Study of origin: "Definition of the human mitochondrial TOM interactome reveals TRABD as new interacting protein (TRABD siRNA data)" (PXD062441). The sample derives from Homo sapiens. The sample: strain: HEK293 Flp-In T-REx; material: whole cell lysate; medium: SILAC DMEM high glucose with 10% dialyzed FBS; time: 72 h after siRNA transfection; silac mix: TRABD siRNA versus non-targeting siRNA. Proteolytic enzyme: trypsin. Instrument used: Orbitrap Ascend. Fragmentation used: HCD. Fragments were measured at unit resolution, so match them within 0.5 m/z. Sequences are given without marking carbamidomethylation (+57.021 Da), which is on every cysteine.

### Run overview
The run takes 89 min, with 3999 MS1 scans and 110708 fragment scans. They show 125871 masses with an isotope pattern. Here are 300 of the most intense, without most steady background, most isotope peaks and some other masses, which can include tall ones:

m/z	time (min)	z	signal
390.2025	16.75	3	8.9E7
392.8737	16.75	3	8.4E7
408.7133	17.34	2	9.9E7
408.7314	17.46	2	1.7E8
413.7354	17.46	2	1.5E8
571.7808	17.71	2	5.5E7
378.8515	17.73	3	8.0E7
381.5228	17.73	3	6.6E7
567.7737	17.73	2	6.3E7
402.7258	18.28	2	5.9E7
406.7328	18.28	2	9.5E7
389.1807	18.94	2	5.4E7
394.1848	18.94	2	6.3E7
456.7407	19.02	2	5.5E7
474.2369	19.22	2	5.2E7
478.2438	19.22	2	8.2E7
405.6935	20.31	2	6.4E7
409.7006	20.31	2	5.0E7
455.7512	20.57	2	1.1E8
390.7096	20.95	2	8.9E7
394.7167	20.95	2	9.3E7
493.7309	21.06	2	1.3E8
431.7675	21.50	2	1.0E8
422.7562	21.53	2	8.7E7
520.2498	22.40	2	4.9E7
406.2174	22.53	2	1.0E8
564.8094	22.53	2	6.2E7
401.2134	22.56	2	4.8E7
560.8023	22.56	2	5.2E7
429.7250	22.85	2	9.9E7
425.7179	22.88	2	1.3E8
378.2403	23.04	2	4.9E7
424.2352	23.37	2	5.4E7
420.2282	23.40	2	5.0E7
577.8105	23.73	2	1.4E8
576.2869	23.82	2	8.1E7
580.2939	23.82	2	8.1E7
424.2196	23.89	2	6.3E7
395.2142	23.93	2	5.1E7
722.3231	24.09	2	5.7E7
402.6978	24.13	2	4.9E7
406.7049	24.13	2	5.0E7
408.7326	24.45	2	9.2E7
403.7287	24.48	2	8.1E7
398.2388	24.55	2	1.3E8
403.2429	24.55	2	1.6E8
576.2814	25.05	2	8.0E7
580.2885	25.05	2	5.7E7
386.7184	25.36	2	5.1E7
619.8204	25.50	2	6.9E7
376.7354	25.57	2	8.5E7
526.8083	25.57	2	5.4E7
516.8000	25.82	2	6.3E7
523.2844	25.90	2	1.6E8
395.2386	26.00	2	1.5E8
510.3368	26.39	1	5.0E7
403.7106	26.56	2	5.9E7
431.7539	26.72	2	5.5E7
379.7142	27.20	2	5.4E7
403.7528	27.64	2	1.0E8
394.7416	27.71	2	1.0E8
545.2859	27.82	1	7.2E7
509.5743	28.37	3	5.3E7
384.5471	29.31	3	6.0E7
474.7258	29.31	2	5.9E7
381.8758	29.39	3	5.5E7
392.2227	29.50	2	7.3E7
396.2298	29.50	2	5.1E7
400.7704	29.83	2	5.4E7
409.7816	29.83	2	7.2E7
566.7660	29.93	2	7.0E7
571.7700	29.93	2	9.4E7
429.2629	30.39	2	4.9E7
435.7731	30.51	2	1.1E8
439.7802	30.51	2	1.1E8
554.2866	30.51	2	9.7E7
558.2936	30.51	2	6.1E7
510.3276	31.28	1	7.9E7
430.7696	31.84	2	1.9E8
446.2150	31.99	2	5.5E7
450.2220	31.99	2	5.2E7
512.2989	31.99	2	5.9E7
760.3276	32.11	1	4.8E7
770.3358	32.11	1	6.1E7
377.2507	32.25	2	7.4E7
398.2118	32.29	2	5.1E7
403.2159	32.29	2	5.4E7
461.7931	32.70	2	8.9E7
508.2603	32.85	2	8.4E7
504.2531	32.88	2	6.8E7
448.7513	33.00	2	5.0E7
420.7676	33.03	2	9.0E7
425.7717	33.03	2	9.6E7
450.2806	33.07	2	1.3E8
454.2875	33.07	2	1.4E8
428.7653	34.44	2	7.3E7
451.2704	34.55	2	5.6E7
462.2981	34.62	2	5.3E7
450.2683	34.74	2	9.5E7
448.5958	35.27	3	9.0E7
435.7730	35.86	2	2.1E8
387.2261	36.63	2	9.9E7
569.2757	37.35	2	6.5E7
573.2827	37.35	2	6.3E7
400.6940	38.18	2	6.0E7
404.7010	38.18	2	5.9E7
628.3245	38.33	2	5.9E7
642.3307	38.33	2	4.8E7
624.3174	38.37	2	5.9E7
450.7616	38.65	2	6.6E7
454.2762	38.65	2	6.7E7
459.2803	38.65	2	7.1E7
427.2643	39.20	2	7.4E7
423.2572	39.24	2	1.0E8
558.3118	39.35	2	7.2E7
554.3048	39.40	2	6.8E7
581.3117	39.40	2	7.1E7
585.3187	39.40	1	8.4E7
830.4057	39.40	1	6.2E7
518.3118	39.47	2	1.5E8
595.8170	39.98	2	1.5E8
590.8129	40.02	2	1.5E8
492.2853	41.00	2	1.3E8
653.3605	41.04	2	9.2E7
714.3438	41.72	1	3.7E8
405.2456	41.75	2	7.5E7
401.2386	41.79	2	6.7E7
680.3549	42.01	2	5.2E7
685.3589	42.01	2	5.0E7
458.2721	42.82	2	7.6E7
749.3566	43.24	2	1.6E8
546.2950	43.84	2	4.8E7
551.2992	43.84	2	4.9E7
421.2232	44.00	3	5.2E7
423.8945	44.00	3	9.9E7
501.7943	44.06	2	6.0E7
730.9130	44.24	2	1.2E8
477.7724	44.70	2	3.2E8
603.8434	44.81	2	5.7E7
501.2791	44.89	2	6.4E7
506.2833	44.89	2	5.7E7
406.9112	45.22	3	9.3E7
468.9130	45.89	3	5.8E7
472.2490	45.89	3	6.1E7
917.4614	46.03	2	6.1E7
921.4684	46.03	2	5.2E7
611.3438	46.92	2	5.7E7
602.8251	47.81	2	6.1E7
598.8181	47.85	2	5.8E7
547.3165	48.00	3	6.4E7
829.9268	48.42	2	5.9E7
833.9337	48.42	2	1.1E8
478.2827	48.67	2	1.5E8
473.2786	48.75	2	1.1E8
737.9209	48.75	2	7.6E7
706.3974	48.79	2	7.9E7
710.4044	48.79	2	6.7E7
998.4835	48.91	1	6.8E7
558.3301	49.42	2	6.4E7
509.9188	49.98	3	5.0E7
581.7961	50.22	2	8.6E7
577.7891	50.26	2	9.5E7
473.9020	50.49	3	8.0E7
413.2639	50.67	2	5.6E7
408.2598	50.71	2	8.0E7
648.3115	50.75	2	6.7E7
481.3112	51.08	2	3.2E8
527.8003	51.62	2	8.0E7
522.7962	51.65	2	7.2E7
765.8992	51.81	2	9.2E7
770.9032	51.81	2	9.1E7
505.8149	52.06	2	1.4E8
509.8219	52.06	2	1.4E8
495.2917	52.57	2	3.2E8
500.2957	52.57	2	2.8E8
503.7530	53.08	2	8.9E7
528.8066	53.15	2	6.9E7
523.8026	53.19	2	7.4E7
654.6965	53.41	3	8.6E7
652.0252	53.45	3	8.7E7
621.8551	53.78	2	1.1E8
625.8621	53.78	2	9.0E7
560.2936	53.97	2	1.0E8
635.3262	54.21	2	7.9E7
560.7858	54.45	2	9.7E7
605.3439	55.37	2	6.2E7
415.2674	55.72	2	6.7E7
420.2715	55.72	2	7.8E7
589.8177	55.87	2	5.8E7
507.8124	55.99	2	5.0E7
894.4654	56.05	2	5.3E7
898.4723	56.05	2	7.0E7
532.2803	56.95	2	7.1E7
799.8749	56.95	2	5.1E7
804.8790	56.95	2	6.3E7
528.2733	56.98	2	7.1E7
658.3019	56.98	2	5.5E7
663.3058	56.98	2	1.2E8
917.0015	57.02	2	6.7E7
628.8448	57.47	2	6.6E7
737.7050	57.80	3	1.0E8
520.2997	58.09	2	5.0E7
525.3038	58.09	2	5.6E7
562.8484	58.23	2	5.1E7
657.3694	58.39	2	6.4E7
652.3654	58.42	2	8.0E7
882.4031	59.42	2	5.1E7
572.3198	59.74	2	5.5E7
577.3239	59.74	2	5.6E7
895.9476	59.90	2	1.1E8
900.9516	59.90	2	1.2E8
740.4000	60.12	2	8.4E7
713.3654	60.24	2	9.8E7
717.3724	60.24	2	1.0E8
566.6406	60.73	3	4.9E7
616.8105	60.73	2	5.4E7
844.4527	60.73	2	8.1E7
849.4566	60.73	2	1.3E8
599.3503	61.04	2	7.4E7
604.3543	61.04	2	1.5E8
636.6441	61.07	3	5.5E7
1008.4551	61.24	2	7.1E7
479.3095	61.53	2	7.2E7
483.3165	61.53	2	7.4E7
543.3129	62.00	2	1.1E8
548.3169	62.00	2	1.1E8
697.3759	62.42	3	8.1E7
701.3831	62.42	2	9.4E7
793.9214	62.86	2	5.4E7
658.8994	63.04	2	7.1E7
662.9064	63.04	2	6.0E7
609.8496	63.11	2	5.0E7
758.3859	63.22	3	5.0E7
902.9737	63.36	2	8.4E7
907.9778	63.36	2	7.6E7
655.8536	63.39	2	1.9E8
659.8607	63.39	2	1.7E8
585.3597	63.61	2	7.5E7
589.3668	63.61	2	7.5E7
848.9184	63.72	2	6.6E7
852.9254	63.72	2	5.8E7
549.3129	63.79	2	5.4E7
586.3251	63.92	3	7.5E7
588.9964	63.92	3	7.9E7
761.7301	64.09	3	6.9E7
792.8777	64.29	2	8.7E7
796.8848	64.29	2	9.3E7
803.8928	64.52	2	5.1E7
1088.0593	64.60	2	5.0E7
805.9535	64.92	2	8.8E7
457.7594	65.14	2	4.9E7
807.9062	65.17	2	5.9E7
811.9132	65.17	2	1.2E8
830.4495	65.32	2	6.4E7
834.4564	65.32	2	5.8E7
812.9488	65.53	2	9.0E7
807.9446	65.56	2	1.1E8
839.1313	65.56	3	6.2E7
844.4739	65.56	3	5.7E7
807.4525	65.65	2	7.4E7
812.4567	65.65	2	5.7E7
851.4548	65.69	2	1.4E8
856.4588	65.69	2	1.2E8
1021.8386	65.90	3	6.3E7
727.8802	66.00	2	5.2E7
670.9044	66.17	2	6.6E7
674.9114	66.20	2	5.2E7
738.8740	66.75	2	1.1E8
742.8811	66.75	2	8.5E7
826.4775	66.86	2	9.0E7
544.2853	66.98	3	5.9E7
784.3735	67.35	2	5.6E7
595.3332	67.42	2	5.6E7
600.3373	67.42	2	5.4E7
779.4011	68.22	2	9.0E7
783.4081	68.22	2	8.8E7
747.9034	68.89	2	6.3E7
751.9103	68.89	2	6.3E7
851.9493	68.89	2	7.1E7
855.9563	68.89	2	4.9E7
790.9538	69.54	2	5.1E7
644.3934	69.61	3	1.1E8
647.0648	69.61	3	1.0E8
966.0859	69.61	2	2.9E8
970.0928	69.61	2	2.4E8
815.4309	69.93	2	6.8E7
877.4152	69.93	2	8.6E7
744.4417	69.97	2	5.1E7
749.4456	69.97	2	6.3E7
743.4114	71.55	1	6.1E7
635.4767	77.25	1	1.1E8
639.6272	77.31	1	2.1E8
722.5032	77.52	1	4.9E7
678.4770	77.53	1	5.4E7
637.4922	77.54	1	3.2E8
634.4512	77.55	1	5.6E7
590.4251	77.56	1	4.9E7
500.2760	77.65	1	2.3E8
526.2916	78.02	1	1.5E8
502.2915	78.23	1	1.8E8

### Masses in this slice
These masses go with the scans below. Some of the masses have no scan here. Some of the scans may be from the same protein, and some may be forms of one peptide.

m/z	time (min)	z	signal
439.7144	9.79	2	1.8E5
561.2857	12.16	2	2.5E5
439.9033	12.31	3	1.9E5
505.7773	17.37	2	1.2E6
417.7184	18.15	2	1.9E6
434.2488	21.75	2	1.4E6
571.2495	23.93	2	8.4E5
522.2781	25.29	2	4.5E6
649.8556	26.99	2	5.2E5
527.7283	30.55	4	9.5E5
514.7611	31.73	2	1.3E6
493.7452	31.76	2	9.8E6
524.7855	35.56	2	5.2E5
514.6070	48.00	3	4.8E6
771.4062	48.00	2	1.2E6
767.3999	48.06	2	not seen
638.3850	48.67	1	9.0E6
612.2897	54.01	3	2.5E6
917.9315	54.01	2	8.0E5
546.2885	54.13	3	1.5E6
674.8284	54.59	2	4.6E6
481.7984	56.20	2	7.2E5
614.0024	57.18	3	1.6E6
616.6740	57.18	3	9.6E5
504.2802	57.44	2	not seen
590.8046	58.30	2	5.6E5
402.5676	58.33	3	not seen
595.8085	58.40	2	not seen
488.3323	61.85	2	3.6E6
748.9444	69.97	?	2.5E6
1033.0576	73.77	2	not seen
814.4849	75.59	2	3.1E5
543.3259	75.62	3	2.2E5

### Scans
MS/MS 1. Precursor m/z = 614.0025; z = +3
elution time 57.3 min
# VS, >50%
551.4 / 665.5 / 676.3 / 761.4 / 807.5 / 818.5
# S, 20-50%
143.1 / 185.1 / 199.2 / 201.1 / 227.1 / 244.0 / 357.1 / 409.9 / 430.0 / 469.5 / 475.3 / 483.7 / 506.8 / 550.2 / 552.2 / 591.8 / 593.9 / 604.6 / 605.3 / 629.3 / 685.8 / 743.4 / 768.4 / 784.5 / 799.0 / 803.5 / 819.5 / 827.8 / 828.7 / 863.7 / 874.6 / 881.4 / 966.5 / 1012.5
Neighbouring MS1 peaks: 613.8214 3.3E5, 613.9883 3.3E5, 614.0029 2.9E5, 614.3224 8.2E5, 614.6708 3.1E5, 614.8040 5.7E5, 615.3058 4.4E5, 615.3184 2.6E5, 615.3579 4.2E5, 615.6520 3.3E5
Putative peptide: ILQDIASGSHPFSQVLK
Est. probability: 98%
From: NADH-ubiquinone oxidoreductase 75 kDa subunit, mitochondrial (NDUFS1, P28331)
Peak assignments: 818.5 = y7 | 409.9 = y7(2+) | 550.2 = y10(2+) | 593.9 = y11(2+) | 629.3 = y12(2+) | 685.8 = y13(2+) | 743.4 = y14(2+) | 807.5 = y15(2+) | 863.7 = y16(2+) | 227.1 = b2 | 199.2 = a2 | 819.5 = y7 M+1

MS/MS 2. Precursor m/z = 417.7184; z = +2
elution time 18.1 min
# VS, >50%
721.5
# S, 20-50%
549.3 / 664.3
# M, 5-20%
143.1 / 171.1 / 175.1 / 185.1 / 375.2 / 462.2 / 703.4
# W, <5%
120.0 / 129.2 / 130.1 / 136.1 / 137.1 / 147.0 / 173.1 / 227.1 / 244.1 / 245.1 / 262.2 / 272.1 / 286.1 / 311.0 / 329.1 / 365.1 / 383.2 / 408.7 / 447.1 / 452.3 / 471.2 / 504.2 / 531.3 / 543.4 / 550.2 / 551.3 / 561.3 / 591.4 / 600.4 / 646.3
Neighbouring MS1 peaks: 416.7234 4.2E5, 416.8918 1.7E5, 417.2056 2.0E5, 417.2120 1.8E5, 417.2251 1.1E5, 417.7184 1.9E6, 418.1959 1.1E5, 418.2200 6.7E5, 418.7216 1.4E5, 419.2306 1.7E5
Putative peptide: LGDSSLSR
Est. probability: 99%
From: Eukaryotic translation initiation factor 3 subunit A (EIF3A, Q14152)
Peak assignments: 175.1 = y1 | 262.2 = y2 | 375.2 = y3 | 462.2 = y4 | 549.3 = y5 | 664.3 = y6 | 721.5 = y7 | 171.1 = b2 | 286.1 = b3 | 244.1 = y2-H2O | 245.1 = y2-NH3 | 531.3 = y5-H2O | 646.3 = y6-H2O | 703.4 = y7-H2O | 143.1 = a2 | 408.7 = parent-H2O(2+) | 550.2 = y5 M+1

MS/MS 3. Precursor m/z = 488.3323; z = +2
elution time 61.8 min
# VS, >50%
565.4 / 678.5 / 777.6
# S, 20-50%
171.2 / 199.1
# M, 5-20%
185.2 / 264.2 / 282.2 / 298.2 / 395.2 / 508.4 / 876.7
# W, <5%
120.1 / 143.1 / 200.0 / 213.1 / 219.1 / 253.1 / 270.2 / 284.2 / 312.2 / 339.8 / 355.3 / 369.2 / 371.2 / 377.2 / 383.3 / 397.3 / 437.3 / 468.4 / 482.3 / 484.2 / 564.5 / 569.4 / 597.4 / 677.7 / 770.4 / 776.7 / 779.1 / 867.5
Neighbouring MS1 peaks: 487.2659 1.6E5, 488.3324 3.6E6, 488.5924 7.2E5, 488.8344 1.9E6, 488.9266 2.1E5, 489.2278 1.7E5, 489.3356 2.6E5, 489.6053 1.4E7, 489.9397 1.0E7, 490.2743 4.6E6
Putative peptide: VVVLGLLPR(+10)
Est. probability: 99%
From: Platelet-activating factor acetylhydrolase IB subunit alpha1 (PAFAH1B3, Q15102)
Peak assignments: 185.2 = y1 | 282.2 = y2 | 395.2 = y3 | 508.4 = y4 | 565.4 = y5 | 678.5 = y6 | 777.6 = y7 | 876.7 = y8 | 199.1 = b2 | 298.2 = b3 | 468.4 = b5 | 264.2 = y2-H2O | 377.2 = y3-H2O | 171.2 = a2 | 270.2 = a3 | 383.3 = a4

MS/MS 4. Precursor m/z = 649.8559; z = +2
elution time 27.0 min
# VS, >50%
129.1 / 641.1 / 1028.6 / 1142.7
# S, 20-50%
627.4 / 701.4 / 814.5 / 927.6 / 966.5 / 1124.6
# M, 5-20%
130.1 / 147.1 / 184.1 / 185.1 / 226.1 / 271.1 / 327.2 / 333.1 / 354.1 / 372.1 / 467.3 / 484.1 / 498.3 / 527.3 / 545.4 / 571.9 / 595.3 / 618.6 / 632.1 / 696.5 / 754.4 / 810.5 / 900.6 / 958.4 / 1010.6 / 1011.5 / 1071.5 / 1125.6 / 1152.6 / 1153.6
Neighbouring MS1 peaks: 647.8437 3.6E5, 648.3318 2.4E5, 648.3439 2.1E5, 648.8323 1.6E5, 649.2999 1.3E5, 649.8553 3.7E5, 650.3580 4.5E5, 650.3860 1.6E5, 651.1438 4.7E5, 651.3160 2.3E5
Putative peptide: VGGTGGAVSELVPR
Est. probability: 45%
Could also be: something else (55%)
From: Protocadherin alpha-5 (PCDHA5, Q9Y5H7) (or a close relative), if the peptide is right
Peak assignments: 927.6 = y9 | 1142.7 = y12 | 571.9 = y12(2+) | 372.1 = b5 | 1124.6 = b13 | 467.3 = y4-NH3 | 595.3 = y5-H2O | 966.5 = y10-H2O | 354.1 = b5-H2O | 129.1 = a2 | 900.6 = a11 | 641.1 = parent-H2O(2+) | 1125.6 = b13 M+1

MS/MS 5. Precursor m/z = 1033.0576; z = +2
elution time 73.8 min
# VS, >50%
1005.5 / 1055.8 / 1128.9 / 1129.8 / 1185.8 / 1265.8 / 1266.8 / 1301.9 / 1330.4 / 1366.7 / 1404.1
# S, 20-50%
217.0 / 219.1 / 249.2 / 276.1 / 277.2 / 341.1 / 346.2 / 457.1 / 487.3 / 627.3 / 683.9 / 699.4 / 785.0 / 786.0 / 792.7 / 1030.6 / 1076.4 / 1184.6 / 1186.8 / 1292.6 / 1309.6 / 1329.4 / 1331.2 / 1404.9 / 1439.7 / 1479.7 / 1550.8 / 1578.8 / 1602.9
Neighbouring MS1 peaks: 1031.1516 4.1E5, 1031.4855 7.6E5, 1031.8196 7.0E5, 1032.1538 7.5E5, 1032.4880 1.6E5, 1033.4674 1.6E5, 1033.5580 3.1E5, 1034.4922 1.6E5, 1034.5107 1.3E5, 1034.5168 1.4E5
Putative peptide: MLAEDELR(+10)DAVLLVFANK(+8)
Est. probability: 35%
Could also be: something else (65%)
From: ADP-ribosylation factor 1 (ARF1, P84077) (or a close relative), if the peptide is right
Peak assignments: 487.3 = y4 | 699.4 = y6 | 627.3 = b11(2+) | 1366.7 = b12 | 683.9 = b12(2+) | 1479.7 = b13 | 1578.8 = b14 | 217.0 = a2 | 1550.8 = a14

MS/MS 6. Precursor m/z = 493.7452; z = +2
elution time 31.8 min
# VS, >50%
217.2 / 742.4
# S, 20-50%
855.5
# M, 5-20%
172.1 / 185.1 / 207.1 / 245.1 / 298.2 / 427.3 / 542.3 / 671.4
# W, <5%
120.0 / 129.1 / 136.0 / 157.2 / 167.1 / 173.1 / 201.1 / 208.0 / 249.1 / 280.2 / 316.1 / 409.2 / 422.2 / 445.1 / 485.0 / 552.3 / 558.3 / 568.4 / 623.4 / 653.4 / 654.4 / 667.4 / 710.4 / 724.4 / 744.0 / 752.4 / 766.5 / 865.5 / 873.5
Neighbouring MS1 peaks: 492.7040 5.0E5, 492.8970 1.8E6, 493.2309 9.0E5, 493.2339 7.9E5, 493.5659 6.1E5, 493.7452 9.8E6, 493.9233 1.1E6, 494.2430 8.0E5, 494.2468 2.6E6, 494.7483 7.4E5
Putative peptide: MLAEDELR(+10)
Est. probability: 99%
From: ADP-ribosylation factor 1 (ARF1, P84077) (or a close relative)
Peak assignments: 185.1 = y1 | 427.3 = y3 | 542.3 = y4 | 671.4 = y5 | 742.4 = y6 | 855.5 = y7 | 245.1 = b2 | 316.1 = b3 | 445.1 = b4 | 280.2 = y2-H2O | 653.4 = y5-H2O | 724.4 = y6-H2O | 217.2 = a2 | 298.2 = y2 or b3-H2O | 654.4 = y5-H2O M+1

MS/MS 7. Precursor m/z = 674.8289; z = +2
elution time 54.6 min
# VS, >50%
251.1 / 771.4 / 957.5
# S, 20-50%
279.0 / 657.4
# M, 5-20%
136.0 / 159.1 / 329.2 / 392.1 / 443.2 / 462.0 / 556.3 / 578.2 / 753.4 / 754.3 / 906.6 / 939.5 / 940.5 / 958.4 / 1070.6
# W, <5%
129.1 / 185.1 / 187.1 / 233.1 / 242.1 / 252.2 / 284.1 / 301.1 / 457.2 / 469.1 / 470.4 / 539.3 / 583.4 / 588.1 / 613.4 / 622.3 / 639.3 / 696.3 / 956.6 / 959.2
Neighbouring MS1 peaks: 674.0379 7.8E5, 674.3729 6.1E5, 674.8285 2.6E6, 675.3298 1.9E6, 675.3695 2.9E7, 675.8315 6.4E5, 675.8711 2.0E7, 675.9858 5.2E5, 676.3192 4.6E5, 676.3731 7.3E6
Putative peptide: DYIWNTLNSGR(+10)
Est. probability: 99%
From: Citrate synthase, mitochondrial (CS, O75390)
Peak assignments: 185.1 = y1 | 242.1 = y2 | 329.2 = y3 | 443.2 = y4 | 556.3 = y5 | 657.4 = y6 | 771.4 = y7 | 957.5 = y8 | 1070.6 = y9 | 392.1 = b3 | 578.2 = b4 | 539.3 = y5-NH3 | 639.3 = y6-H2O | 753.4 = y7-H2O | 939.5 = y8-H2O | 940.5 = y8-NH3 | 251.1 = a2 | 279.0 = b2 or y5(2+) | 136.0 = Imm-Y | 159.1 = Imm-W | 958.4 = y8 M+1

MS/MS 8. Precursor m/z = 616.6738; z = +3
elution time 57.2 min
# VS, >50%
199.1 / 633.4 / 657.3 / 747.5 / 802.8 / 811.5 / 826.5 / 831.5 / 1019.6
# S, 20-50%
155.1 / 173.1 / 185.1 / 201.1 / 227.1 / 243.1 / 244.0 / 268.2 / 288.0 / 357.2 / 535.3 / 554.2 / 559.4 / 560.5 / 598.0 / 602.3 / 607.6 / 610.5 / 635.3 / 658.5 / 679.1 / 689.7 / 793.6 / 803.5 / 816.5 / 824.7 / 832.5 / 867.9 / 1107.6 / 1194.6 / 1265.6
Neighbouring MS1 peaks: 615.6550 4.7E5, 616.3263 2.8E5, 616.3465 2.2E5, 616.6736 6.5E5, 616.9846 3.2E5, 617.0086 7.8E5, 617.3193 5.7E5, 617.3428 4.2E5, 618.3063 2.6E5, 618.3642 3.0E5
Against scan 1, this peptide measures about 8.01 Da heavier. Recurring here: that scan's b2. Moved by the same mass, divided by the ion's charge: that scan's y7 to 826.5, y10(2+) to 554.2, y11(2+) to 598.0, y12(2+) to 633.4, y13(2+) to 689.7.
Putative peptide: ILQDIASGSHPFSQVLK(+8)
Est. probability: 99%
From: NADH-ubiquinone oxidoreductase 75 kDa subunit, mitochondrial (NDUFS1, P28331)
Peak assignments: 155.1 = y1 | 268.2 = y2 | 826.5 = y7 | 1107.6 = y10 | 554.2 = y10(2+) | 1194.6 = y11 | 598.0 = y11(2+) | 1265.6 = y12 | 633.4 = y12(2+) | 689.7 = y13(2+) | 747.5 = y14(2+) | 811.5 = y15(2+) | 867.9 = y16(2+) | 227.1 = b2 | 560.5 = b11(2+) | 199.1 = a2

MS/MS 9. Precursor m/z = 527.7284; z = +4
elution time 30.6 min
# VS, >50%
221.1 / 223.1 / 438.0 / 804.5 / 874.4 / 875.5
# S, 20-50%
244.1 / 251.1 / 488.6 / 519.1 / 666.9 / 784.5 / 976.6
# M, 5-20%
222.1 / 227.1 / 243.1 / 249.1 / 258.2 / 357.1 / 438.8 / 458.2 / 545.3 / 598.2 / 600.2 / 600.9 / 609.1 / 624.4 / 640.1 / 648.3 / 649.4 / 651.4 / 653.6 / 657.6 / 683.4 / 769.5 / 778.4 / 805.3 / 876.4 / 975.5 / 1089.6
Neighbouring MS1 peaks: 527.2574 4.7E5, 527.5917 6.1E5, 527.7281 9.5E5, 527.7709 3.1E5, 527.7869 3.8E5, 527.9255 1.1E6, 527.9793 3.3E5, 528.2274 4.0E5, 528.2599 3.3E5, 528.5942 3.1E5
Putative peptide: YGDGGSTFQSTTGHCVHMR(+10)
Est. probability: 45%
Could also be: something else (55%)
From: Heterogeneous nuclear ribonucleoprotein H (HNRNPH1, P31943), if the peptide is right
Peak assignments: 227.1 = y3(2+) | 598.2 = y10(2+) | 221.1 = b2

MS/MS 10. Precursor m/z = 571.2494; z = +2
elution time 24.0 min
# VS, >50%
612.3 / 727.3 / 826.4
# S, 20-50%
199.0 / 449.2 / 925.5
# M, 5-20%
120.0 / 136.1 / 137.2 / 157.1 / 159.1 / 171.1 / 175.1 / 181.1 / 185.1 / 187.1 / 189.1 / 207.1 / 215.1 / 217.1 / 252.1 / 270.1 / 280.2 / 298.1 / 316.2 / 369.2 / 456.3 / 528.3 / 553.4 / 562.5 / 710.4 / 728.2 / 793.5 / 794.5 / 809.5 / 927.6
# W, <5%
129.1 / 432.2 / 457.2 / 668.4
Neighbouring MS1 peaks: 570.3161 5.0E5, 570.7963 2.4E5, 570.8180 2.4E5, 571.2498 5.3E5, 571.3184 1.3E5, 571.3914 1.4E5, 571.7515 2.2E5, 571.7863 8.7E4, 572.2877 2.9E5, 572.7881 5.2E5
Putative peptide: ESVVDYCNR
Est. probability: 99%
From: Translocation protein SEC62 (SEC62, Q99442)
Peak assignments: 175.1 = y1 | 449.2 = y3 | 612.3 = y4 | 727.3 = y5 | 826.4 = y6 | 925.5 = y7 | 217.1 = b2 | 316.2 = b3 | 157.1 = y1-H2O | 432.2 = y3-NH3 | 710.4 = y5-NH3 | 199.0 = b2-H2O | 298.1 = b3-H2O | 189.1 = a2 | 562.5 = parent-H2O(2+) | 136.1 = Imm-Y | 728.2 = y5 M+1

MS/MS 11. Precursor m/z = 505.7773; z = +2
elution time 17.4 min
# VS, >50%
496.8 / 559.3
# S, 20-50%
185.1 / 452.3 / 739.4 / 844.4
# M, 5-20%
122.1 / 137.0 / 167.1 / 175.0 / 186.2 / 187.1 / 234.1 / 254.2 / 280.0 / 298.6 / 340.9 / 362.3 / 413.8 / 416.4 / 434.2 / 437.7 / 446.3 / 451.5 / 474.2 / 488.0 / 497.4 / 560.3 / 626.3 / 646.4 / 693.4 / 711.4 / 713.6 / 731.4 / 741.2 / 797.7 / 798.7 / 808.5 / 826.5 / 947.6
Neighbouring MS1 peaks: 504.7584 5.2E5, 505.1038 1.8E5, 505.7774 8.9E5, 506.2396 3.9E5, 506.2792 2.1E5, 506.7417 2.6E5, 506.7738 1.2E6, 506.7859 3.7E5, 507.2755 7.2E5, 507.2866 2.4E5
Putative peptide: R(+10)LGDSSLSR(+10)
Est. probability: 99%
From: Eukaryotic translation initiation factor 3 subunit A (EIF3A, Q14152)
Peak assignments: 185.1 = y1 | 559.3 = y5 | 731.4 = y7 | 844.4 = y8 | 452.3 = b4 | 626.3 = b6 | 739.4 = b7 | 826.5 = b8 | 167.1 = y1-H2O | 254.2 = y2-H2O | 434.2 = b4-H2O | 808.5 = b8-H2O | 711.4 = a7 | 413.8 = b8(2+) or y8-H2O(2+) | 496.8 = parent-H2O(2+) | 560.3 = y5 M+1

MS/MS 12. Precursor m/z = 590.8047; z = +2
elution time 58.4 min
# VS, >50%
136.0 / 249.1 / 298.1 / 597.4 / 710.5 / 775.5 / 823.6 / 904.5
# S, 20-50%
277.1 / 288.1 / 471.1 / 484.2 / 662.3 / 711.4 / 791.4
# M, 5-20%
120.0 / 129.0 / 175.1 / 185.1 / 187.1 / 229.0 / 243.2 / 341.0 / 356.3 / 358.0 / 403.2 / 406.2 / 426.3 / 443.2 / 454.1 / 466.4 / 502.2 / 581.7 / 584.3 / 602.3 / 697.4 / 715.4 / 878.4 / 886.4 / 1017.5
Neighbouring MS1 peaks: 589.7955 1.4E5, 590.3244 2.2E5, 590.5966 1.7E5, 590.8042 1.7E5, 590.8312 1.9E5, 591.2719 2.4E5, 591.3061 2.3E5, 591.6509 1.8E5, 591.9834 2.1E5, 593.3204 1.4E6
Putative peptide: YLELCVDLR
Est. probability: 99%
From: Eukaryotic translation initiation factor 3 subunit A (EIF3A, Q14152)
Peak assignments: 175.1 = y1 | 288.1 = y2 | 403.2 = y3 | 502.2 = y4 | 662.3 = y5 | 775.5 = y6 | 904.5 = y7 | 1017.5 = y8 | 277.1 = b2 | 406.2 = b3 | 484.2 = y4-H2O | 886.4 = y7-H2O | 249.1 = a2 | 581.7 = parent-H2O(2+)

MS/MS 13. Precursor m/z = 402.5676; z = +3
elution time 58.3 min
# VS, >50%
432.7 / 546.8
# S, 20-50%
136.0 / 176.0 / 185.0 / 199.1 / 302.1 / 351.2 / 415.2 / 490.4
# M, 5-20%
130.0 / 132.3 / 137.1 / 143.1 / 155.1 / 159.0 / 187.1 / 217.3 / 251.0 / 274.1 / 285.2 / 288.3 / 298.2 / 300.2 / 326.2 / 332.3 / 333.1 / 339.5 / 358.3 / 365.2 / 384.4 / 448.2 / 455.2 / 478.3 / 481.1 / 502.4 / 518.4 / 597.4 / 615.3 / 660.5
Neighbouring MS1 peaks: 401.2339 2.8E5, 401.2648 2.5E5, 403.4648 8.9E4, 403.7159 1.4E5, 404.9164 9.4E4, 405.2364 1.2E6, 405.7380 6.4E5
Putative peptide: LLDWLVDR(+10)R(+10)
Est. probability: 99%
From: CDK5 regulatory subunit-associated protein 3 (CDK5RAP3, Q96JB5)
Peak assignments: 185.0 = y1 | 351.2 = y2 | 176.0 = y2(2+) | 432.7 = y6(2+) | 490.4 = y7(2+) | 546.8 = y8(2+) | 448.2 = y3-H2O | 199.1 = a2 | 159.0 = Imm-W

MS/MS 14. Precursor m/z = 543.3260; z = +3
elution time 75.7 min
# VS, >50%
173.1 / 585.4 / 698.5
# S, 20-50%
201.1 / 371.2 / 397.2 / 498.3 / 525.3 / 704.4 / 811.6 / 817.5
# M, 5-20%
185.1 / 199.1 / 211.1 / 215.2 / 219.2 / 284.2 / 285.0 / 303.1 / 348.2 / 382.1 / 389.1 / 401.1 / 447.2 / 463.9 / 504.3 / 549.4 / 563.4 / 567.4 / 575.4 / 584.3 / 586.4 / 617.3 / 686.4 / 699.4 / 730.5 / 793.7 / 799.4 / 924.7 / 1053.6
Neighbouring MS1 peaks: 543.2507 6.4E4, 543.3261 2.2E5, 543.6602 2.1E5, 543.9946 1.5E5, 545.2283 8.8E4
Putative peptide: SLFVQELLLSTLVR(+10)
Est. probability: 99%
From: E3 ubiquitin-protein ligase KCMF1 (KCMF1, Q9P0J7)
Peak assignments: 185.1 = y1 | 284.2 = y2 | 397.2 = y3 | 498.3 = y4 | 585.4 = y5 | 698.5 = y6 | 811.6 = y7 | 924.7 = y8 | 1053.6 = y9 | 201.1 = b2 | 348.2 = b3 | 447.2 = b4 | 575.4 = b5 | 704.4 = b6 | 817.5 = b7 | 567.4 = y5-H2O | 686.4 = b6-H2O | 173.1 = a2 | 586.4 = y5 M+1 | 699.4 = y6 M+1

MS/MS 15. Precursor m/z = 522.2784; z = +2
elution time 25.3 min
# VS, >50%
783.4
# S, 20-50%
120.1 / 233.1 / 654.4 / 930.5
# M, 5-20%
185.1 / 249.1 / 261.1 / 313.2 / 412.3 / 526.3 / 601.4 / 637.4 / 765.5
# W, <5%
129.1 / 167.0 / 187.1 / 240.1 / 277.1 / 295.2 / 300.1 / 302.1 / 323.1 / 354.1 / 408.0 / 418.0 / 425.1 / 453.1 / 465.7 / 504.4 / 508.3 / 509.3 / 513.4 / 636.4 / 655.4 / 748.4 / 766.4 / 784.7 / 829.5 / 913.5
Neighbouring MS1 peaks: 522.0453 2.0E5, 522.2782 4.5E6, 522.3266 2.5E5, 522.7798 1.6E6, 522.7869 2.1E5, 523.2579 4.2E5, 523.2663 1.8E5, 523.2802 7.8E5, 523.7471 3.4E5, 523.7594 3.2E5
Putative peptide: LFEQNVQR(+10)
Est. probability: 99%
From: NEDD8-conjugating enzyme Ubc12 (UBE2M, P61081)
Peak assignments: 185.1 = y1 | 313.2 = y2 | 412.3 = y3 | 526.3 = y4 | 654.4 = y5 | 783.4 = y6 | 930.5 = y7 | 465.7 = y7(2+) | 261.1 = b2 | 295.2 = y2-H2O | 509.3 = y4-NH3 | 636.4 = y5-H2O | 637.4 = y5-NH3 | 765.5 = y6-H2O | 913.5 = y7-NH3 | 233.1 = a2 | 513.4 = parent-H2O(2+) | 120.1 = Imm-F | 655.4 = y5 M+1

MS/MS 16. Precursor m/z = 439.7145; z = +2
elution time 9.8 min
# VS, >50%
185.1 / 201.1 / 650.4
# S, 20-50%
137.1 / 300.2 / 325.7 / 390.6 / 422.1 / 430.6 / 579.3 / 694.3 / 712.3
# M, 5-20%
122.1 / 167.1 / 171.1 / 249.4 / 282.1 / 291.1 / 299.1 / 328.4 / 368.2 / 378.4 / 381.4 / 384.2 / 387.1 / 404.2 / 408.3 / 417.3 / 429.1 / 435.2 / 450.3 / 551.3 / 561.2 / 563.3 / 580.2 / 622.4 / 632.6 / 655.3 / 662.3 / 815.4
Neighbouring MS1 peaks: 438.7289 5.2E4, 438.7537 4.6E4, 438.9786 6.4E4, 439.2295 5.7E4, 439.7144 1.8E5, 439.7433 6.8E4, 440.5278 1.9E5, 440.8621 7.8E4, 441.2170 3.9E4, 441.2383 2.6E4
Putative peptide: R(+10)GPEEDR(+10)
Est. probability: 99%
From: Eukaryotic translation initiation factor 3 subunit A (EIF3A, Q14152)
Peak assignments: 185.1 = y1 | 300.2 = y2 | 429.1 = y3 | 655.3 = y5 | 328.4 = y5(2+) | 712.3 = y6 | 450.3 = b4 | 579.3 = b5 | 694.3 = b6 | 167.1 = y1-H2O | 561.2 = b5-H2O | 551.3 = a5 | 430.6 = parent-H2O(2+) | 580.2 = b5 M+1

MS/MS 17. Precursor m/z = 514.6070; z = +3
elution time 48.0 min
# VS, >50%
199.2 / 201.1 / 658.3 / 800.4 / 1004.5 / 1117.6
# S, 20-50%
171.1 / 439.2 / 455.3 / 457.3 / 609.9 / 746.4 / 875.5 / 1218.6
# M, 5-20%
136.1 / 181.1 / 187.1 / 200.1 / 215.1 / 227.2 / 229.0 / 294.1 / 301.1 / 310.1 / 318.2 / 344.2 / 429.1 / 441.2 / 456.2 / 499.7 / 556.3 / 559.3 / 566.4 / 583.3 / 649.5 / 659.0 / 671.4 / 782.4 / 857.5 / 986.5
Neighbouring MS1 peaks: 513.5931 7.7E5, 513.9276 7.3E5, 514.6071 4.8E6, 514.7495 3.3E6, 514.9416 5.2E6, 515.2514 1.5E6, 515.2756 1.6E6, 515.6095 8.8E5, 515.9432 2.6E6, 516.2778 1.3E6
Putative peptide: IIPTLEEYQHYK(+8)
Est. probability: 99%
From: Isoform 3 of Heterogeneous nuclear ribonucleoprotein K (HNRNPK, P61978-3)
Peak assignments: 318.2 = y2 | 455.3 = y3 | 583.3 = y4 | 746.4 = y5 | 875.5 = y6 | 1004.5 = y7 | 1117.6 = y8 | 559.3 = y8(2+) | 1218.6 = y9 | 609.9 = y9(2+) | 658.3 = y10(2+) | 439.2 = y10(3+) | 227.2 = b2 | 301.1 = y2-NH3 | 566.4 = y4-NH3 | 986.5 = y7-H2O | 199.2 = a2 | 649.5 = b6-H2O or y10-H2O(2+) | 136.1 = Imm-Y | 456.2 = y3 M+1

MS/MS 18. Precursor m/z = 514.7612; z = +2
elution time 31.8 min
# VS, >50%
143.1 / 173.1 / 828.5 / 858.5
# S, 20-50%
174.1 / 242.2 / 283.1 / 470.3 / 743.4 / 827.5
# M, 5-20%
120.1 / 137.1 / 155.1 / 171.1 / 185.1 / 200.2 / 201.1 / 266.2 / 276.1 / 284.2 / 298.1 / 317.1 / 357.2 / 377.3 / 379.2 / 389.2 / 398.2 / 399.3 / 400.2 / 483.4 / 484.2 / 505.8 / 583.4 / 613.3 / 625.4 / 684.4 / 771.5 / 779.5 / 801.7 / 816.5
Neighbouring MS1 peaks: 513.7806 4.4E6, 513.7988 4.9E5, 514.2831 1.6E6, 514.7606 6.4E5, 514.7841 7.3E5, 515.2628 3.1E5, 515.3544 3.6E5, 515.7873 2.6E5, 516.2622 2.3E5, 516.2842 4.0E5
Putative peptide: AVDCLLDSK(+8)
Est. probability: 99%
From: Translocation protein SEC62 (SEC62, Q99442)
Peak assignments: 155.1 = y1 | 242.2 = y2 | 357.2 = y3 | 470.3 = y4 | 583.4 = y5 | 743.4 = y6 | 858.5 = y7 | 171.1 = b2 | 137.1 = y1-H2O | 143.1 = a2 | 505.8 = parent-H2O(2+)

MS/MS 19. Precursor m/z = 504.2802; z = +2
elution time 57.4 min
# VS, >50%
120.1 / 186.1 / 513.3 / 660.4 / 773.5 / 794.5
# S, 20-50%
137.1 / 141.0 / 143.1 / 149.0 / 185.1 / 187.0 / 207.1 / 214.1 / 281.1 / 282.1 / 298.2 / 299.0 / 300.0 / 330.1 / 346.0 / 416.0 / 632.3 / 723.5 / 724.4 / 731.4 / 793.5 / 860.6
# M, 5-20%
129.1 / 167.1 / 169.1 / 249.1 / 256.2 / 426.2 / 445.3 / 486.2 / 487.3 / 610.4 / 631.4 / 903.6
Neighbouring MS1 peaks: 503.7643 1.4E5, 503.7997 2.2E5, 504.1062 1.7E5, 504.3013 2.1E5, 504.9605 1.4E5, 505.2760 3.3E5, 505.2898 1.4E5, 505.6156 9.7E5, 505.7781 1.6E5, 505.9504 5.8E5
Putative peptide: FSLFSAAVR(+10)
Est. probability: 99%
From: Mitochondrial potassium channel (CCDC51, Q96ER9) (or a close relative)
Peak assignments: 185.1 = y1 | 426.2 = y4 | 513.3 = y5 | 660.4 = y6 | 773.5 = y7 | 860.6 = y8 | 724.4 = b7 | 167.1 = y1-H2O | 330.1 = b3-H2O | 207.1 = a2

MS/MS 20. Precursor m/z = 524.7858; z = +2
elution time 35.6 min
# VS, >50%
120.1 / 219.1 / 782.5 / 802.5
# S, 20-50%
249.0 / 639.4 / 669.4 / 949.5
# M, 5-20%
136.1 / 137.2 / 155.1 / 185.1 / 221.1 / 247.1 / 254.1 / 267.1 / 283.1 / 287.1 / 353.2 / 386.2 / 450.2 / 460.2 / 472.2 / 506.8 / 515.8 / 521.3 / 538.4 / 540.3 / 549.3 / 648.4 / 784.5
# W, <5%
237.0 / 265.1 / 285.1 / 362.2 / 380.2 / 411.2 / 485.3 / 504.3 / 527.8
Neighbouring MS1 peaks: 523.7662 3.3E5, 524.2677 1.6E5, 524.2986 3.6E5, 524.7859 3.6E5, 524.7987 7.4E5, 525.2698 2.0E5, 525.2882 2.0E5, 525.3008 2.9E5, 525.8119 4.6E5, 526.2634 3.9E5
Putative peptide: EHIEELLR(+10)
Est. probability: 99%
From: COP9 signalosome complex subunit 2 (COPS2, P61201)
Peak assignments: 185.1 = y1 | 411.2 = y3 | 540.3 = y4 | 669.4 = y5 | 782.5 = y6 | 460.2 = y7(2+) | 267.1 = b2 | 380.2 = b3 | 249.0 = b2-H2O | 362.2 = b3-H2O | 515.8 = parent-H2O(2+)

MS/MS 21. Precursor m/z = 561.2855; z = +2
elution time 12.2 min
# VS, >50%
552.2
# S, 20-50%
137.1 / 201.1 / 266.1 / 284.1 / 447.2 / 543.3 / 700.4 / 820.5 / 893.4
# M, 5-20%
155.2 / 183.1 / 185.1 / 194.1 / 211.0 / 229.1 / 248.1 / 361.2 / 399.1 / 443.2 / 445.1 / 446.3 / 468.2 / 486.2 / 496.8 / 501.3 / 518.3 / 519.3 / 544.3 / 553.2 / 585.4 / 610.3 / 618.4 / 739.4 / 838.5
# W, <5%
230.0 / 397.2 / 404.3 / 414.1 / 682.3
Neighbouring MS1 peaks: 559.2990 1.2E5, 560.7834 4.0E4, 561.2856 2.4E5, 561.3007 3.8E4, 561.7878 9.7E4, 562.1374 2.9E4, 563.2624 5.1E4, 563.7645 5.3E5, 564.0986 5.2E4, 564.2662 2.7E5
Putative peptide: EVGK(+8)DVSDEK(+8)
Est. probability: 99%
From: Citrate synthase, mitochondrial (CS, O75390)
Peak assignments: 155.2 = y1 | 284.1 = y2 | 399.1 = y3 | 486.2 = y4 | 585.4 = y5 | 700.4 = y6 | 893.4 = y8 | 447.2 = y8(2+) | 496.8 = y9(2+) | 229.1 = b2 | 838.5 = b8 | 137.1 = y1-H2O | 266.1 = y2-H2O | 468.2 = y4-H2O | 682.3 = y6-H2O | 211.0 = b2-H2O | 404.3 = b4-H2O | 519.3 = b5-H2O | 618.4 = b6-H2O | 820.5 = b8-H2O | 201.1 = a2 | 552.2 = parent-H2O(2+)

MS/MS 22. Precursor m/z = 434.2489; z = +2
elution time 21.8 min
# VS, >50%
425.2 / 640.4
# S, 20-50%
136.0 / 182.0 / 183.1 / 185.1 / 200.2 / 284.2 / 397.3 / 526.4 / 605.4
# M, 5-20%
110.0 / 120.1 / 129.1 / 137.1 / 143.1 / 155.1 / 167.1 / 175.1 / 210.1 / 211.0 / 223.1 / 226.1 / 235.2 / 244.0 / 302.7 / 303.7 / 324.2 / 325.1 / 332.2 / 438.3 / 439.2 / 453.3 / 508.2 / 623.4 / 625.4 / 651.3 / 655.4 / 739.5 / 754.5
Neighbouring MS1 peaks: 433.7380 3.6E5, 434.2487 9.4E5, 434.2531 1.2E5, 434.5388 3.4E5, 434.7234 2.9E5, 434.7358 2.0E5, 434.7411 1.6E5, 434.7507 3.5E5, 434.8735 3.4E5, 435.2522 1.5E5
Putative peptide: QVNELVR(+10)
Est. probability: 99%
From: Platelet-activating factor acetylhydrolase IB subunit alpha1 (PAFAH1B3, Q15102)
Peak assignments: 185.1 = y1 | 284.2 = y2 | 397.3 = y3 | 526.4 = y4 | 640.4 = y5 | 739.5 = y6 | 167.1 = y1-H2O | 508.2 = y4-H2O | 210.1 = b2-H2O | 324.2 = b3-H2O | 325.1 = b3-NH3 | 453.3 = b4-H2O | 200.2 = a2 | 655.4 = a6 | 425.2 = parent-H2O(2+)

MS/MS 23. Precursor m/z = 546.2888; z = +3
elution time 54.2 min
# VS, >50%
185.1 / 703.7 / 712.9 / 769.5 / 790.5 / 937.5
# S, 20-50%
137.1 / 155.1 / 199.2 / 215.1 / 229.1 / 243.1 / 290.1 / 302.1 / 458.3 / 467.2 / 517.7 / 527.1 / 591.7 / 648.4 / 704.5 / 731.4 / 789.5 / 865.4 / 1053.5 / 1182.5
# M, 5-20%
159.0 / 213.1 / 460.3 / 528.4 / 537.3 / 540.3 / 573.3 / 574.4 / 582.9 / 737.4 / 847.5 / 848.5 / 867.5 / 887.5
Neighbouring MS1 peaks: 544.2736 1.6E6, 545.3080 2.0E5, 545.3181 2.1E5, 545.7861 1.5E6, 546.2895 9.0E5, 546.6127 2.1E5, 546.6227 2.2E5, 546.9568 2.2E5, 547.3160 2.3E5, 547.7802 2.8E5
Putative peptide: VLELEGEK(+8)GEWGFK(+8)
Est. probability: 99%
From: COP9 signalosome complex subunit 2 (COPS2, P61201)
Peak assignments: 155.1 = y1 | 302.1 = y2 | 731.4 = y6 | 867.5 = y7 | 290.1 = y7(3+) | 1053.5 = y9 | 1182.5 = y10 | 591.7 = y10(2+) | 648.4 = y11(2+) | 712.9 = y12(2+) | 769.5 = y13(2+) | 213.1 = b2 | 137.1 = y1-H2O | 582.9 = y10-H2O(2+) | 185.1 = a2 | 540.3 = parent-H2O(3+) | 159.0 = Imm-W

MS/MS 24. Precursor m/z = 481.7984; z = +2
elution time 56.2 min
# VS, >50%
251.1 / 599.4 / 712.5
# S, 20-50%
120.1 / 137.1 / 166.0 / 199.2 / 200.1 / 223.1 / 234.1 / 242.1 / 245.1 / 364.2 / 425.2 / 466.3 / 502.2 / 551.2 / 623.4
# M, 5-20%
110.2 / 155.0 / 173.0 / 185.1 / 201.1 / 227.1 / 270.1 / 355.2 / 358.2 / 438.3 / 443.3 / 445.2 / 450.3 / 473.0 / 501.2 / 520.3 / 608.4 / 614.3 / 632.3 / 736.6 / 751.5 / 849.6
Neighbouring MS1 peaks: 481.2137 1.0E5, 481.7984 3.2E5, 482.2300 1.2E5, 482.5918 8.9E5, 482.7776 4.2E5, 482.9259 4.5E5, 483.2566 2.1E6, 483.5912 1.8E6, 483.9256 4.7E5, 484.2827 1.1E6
Putative peptide: IHIPFISK(+8)
Est. probability: 99%
From: COP9 signalosome complex subunit 2 (COPS2, P61201)
Peak assignments: 155.0 = y1 | 242.1 = y2 | 355.2 = y3 | 502.2 = y4 | 599.4 = y5 | 712.5 = y6 | 849.6 = y7 | 425.2 = y7(2+) | 251.1 = b2 | 364.2 = b3 | 608.4 = b5 | 137.1 = y1-H2O | 443.3 = b4-H2O | 223.1 = a2 | 473.0 = parent-H2O(2+) | 120.1 = Imm-F

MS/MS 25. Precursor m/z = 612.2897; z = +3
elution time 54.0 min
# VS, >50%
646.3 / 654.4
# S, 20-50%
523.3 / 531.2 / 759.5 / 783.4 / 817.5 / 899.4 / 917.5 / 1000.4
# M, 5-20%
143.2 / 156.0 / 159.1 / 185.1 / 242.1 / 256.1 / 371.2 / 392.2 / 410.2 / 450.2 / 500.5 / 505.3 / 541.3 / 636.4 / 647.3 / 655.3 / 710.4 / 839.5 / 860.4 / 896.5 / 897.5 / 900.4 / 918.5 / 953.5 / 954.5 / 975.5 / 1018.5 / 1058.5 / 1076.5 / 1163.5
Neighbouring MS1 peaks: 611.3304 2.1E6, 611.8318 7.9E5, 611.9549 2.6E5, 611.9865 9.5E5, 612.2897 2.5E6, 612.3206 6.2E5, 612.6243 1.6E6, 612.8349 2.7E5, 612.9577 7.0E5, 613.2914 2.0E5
Putative peptide: K(+8)GTDIMYTGTLDCWR(+10)
Est. probability: 99%
From: ADP/ATP translocase 2 (SLC25A5, P05141)
Peak assignments: 185.1 = y1 | 371.2 = y2 | 531.2 = y3 | 646.3 = y4 | 759.5 = y5 | 860.4 = y6 | 917.5 = y7 | 1018.5 = y8 | 410.2 = b4 | 523.3 = b5 | 654.4 = b6 | 817.5 = b7 | 975.5 = b9 | 1076.5 = b10 | 899.4 = y7-H2O | 1000.4 = y8-H2O | 1163.5 = y9-H2O | 392.2 = b4-H2O | 505.3 = b5-H2O | 636.4 = b6-H2O | 1058.5 = b10-H2O | 159.1 = Imm-W | 647.3 = y4 M+1 | 655.3 = b6 M+1 | 900.4 = y7-H2O M+1

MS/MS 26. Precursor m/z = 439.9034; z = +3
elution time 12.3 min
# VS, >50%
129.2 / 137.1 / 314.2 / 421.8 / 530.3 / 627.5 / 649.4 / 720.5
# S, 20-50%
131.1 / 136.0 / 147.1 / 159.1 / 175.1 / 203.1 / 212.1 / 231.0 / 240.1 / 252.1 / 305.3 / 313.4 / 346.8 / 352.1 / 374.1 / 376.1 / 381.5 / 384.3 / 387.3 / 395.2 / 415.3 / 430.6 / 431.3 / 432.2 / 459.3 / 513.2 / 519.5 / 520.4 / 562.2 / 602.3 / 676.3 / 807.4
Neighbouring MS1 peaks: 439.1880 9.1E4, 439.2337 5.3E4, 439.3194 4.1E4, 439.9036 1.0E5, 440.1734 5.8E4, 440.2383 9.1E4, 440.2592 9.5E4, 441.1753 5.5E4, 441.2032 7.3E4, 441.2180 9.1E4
Putative peptide: TENSTSAPAAK(+8)PK(+8)
Est. probability: 99%
From: Histone H1.0 (H1-0, P07305)
Peak assignments: 252.1 = y2 | 459.3 = y4 | 530.3 = y5 | 627.5 = y6 | 314.2 = y6(2+) | 231.0 = b2 | 430.6 = b9(2+) | 137.1 = y1-H2O | 384.3 = y8-H2O(2+) | 602.3 = b6-H2O | 203.1 = a2

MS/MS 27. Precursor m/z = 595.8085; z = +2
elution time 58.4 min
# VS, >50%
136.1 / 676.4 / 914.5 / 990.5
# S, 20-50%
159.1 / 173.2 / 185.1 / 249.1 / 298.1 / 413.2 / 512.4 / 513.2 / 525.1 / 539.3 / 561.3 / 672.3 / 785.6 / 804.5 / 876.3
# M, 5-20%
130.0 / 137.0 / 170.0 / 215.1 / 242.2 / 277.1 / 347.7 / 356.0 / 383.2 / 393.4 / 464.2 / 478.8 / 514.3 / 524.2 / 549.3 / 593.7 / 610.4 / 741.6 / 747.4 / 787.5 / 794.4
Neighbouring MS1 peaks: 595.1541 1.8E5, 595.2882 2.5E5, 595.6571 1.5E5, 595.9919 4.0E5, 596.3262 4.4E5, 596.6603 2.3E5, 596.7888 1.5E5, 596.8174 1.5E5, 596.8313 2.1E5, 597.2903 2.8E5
Against scan 12, this peptide measures about 10.01 Da heavier. Shared peaks include that scan's b2. Moved by the same mass: that scan's y1 to 185.1, y2 to 298.1, y3 to 413.2, y4 to 512.4, y5 to 672.3.
Putative peptide: YLELCVDLR(+10)
Est. probability: 99%
From: Eukaryotic translation initiation factor 3 subunit A (EIF3A, Q14152)
Peak assignments: 185.1 = y1 | 298.1 = y2 | 413.2 = y3 | 512.4 = y4 | 672.3 = y5 | 393.4 = y6(2+) | 914.5 = y7 | 277.1 = b2 | 249.1 = a2

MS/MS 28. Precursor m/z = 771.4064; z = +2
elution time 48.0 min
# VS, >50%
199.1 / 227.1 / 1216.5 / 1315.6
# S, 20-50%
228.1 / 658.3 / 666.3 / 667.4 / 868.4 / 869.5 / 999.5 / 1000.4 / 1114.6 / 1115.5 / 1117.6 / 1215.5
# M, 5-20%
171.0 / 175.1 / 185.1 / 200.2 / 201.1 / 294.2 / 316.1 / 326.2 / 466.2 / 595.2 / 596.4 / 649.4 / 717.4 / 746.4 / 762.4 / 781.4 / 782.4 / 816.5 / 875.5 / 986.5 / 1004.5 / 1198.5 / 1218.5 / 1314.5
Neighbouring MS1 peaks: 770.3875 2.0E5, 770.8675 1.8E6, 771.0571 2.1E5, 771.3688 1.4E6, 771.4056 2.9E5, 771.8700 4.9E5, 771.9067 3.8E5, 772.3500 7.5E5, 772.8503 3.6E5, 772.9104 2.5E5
The same neutral mass as scan 17, at another charge and at about the same time. The peaks in common include scan 17's b2, y5, y6, y7, y8, y9 and y10(2+).
Putative peptide: IIPTLEEYQHYK(+8)
Est. probability: 99%
From: Isoform 3 of Heterogeneous nuclear ribonucleoprotein K (HNRNPK, P61978-3)
Peak assignments: 746.4 = y5 | 875.5 = y6 | 1004.5 = y7 | 1117.6 = y8 | 1218.5 = y9 | 1315.6 = y10 | 658.3 = y10(2+) | 227.1 = b2 | 667.4 = b6 | 199.1 = a2 | 649.4 = b6-H2O or y10-H2O(2+) | 762.4 = parent-H2O(2+)

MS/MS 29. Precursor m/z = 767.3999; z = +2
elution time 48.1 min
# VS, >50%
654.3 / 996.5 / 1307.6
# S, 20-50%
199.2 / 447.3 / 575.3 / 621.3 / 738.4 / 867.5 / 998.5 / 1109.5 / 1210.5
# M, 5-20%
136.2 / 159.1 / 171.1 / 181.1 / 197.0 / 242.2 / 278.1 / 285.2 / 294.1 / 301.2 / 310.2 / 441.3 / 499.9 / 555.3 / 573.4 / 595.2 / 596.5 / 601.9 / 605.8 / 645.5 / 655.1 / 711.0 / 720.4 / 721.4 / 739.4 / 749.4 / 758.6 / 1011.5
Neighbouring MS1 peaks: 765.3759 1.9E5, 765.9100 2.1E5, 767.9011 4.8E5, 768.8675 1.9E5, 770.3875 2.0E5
Against scan 28, this peptide measures about 8.01 Da lighter. Shifted by that mass: that scan's y5 to 738.4, y6 to 867.5, y7 to 996.5, y8 to 1109.5, y9 to 1210.5.
Putative peptide: IIPTLEEYQHYK
Est. probability: 99%
From: Isoform 3 of Heterogeneous nuclear ribonucleoprotein K (HNRNPK, P61978-3)
Peak assignments: 310.2 = y2 | 447.3 = y3 | 575.3 = y4 | 738.4 = y5 | 867.5 = y6 | 996.5 = y7 | 1109.5 = y8 | 555.3 = y8(2+) | 1210.5 = y9 | 605.8 = y9(2+) | 1307.6 = y10 | 654.3 = y10(2+) | 711.0 = y11(2+) | 720.4 = y5-H2O | 645.5 = y10-H2O(2+) | 199.2 = a2 | 758.6 = parent-H2O(2+) | 136.2 = Imm-Y | 739.4 = y5 M+1

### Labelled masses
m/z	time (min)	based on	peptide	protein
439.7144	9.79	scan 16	R(+10)GPEEDR(+10)	EIF3A
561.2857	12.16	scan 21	EVGK(+8)DVSDEK(+8)	CS
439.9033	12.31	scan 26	TENSTSAPAAK(+8)PK(+8)	H1-0
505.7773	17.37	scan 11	R(+10)LGDSSLSR(+10)	EIF3A
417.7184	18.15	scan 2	LGDSSLSR	EIF3A
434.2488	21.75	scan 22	QVNELVR(+10)	PAFAH1B3
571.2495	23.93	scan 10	ESVVDYCNR	SEC62
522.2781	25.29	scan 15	LFEQNVQR(+10)	UBE2M
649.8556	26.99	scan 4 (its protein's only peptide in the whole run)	VGGTGGAVSELVPR (only a guess)	PCDHA5 (or a close relative), if the peptide is right (rests on one peptide)
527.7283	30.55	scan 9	YGDGGSTFQSTTGHCVHMR(+10) (only a guess)	HNRNPH1, if the peptide is right
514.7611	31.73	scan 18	AVDCLLDSK(+8)	SEC62
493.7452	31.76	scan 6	MLAEDELR(+10)	ARF1 (or a close relative)
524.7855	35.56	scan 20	EHIEELLR(+10)	COPS2
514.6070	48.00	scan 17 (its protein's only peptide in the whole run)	IIPTLEEYQHYK(+8)	HNRNPK (rests on one peptide)
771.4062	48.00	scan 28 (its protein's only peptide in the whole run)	IIPTLEEYQHYK(+8)	HNRNPK (rests on one peptide)
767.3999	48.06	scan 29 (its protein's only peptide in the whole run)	IIPTLEEYQHYK	HNRNPK (rests on one peptide)
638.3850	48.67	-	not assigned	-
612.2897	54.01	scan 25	K(+8)GTDIMYTGTLDCWR(+10)	SLC25A5
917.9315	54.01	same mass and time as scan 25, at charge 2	K(+8)GTDIMYTGTLDCWR(+10)	SLC25A5
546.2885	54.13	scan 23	VLELEGEK(+8)GEWGFK(+8)	COPS2
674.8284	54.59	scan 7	DYIWNTLNSGR(+10)	CS
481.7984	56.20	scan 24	IHIPFISK(+8)	COPS2
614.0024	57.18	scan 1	ILQDIASGSHPFSQVLK	NDUFS1
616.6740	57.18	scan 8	ILQDIASGSHPFSQVLK(+8)	NDUFS1
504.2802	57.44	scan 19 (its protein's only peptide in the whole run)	FSLFSAAVR(+10)	CCDC51 (or a close relative) (rests on one peptide)
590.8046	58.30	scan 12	YLELCVDLR	EIF3A
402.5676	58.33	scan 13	LLDWLVDR(+10)R(+10)	CDK5RAP3
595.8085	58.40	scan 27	YLELCVDLR(+10)	EIF3A
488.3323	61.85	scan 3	VVVLGLLPR(+10)	PAFAH1B3
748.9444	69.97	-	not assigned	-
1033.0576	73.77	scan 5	MLAEDELR(+10)DAVLLVFANK(+8) (only a guess)	ARF1 (or a close relative), if the peptide is right
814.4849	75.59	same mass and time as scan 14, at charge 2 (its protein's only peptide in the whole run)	SLFVQELLLSTLVR(+10)	KCMF1 (rests on one peptide)
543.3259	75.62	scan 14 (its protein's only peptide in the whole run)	SLFVQELLLSTLVR(+10)	KCMF1 (rests on one peptide)

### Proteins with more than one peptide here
- Scans 2, 11, 12, 16 and 27: 4 peptides of Eukaryotic translation initiation factor 3 subunit A (EIF3A, Q14152). These scans cover residues 54-62, 877-885 and 970-976 of its 1382 residues.
- Scans 3 and 22: 2 peptides of Platelet-activating factor acetylhydrolase IB subunit alpha1 (PAFAH1B3, Q15102). These scans cover residues 133-141 and 154-160 of its 231 residues.
- Scans 7 and 21: 2 peptides of Citrate synthase, mitochondrial (CS, O75390). These scans cover residues 318-327 and 330-340 of its 466 residues.
- Scans 10 and 18: 2 peptides of Translocation protein SEC62 (SEC62, Q99442). These scans cover residues 52-60 and 76-84 of its 399 residues.
- Scans 20, 23 and 24: 3 peptides of COP9 signalosome complex subunit 2 (COPS2, P61201). These scans cover residues 57-70, 345-352 and 369-376 of its 443 residues.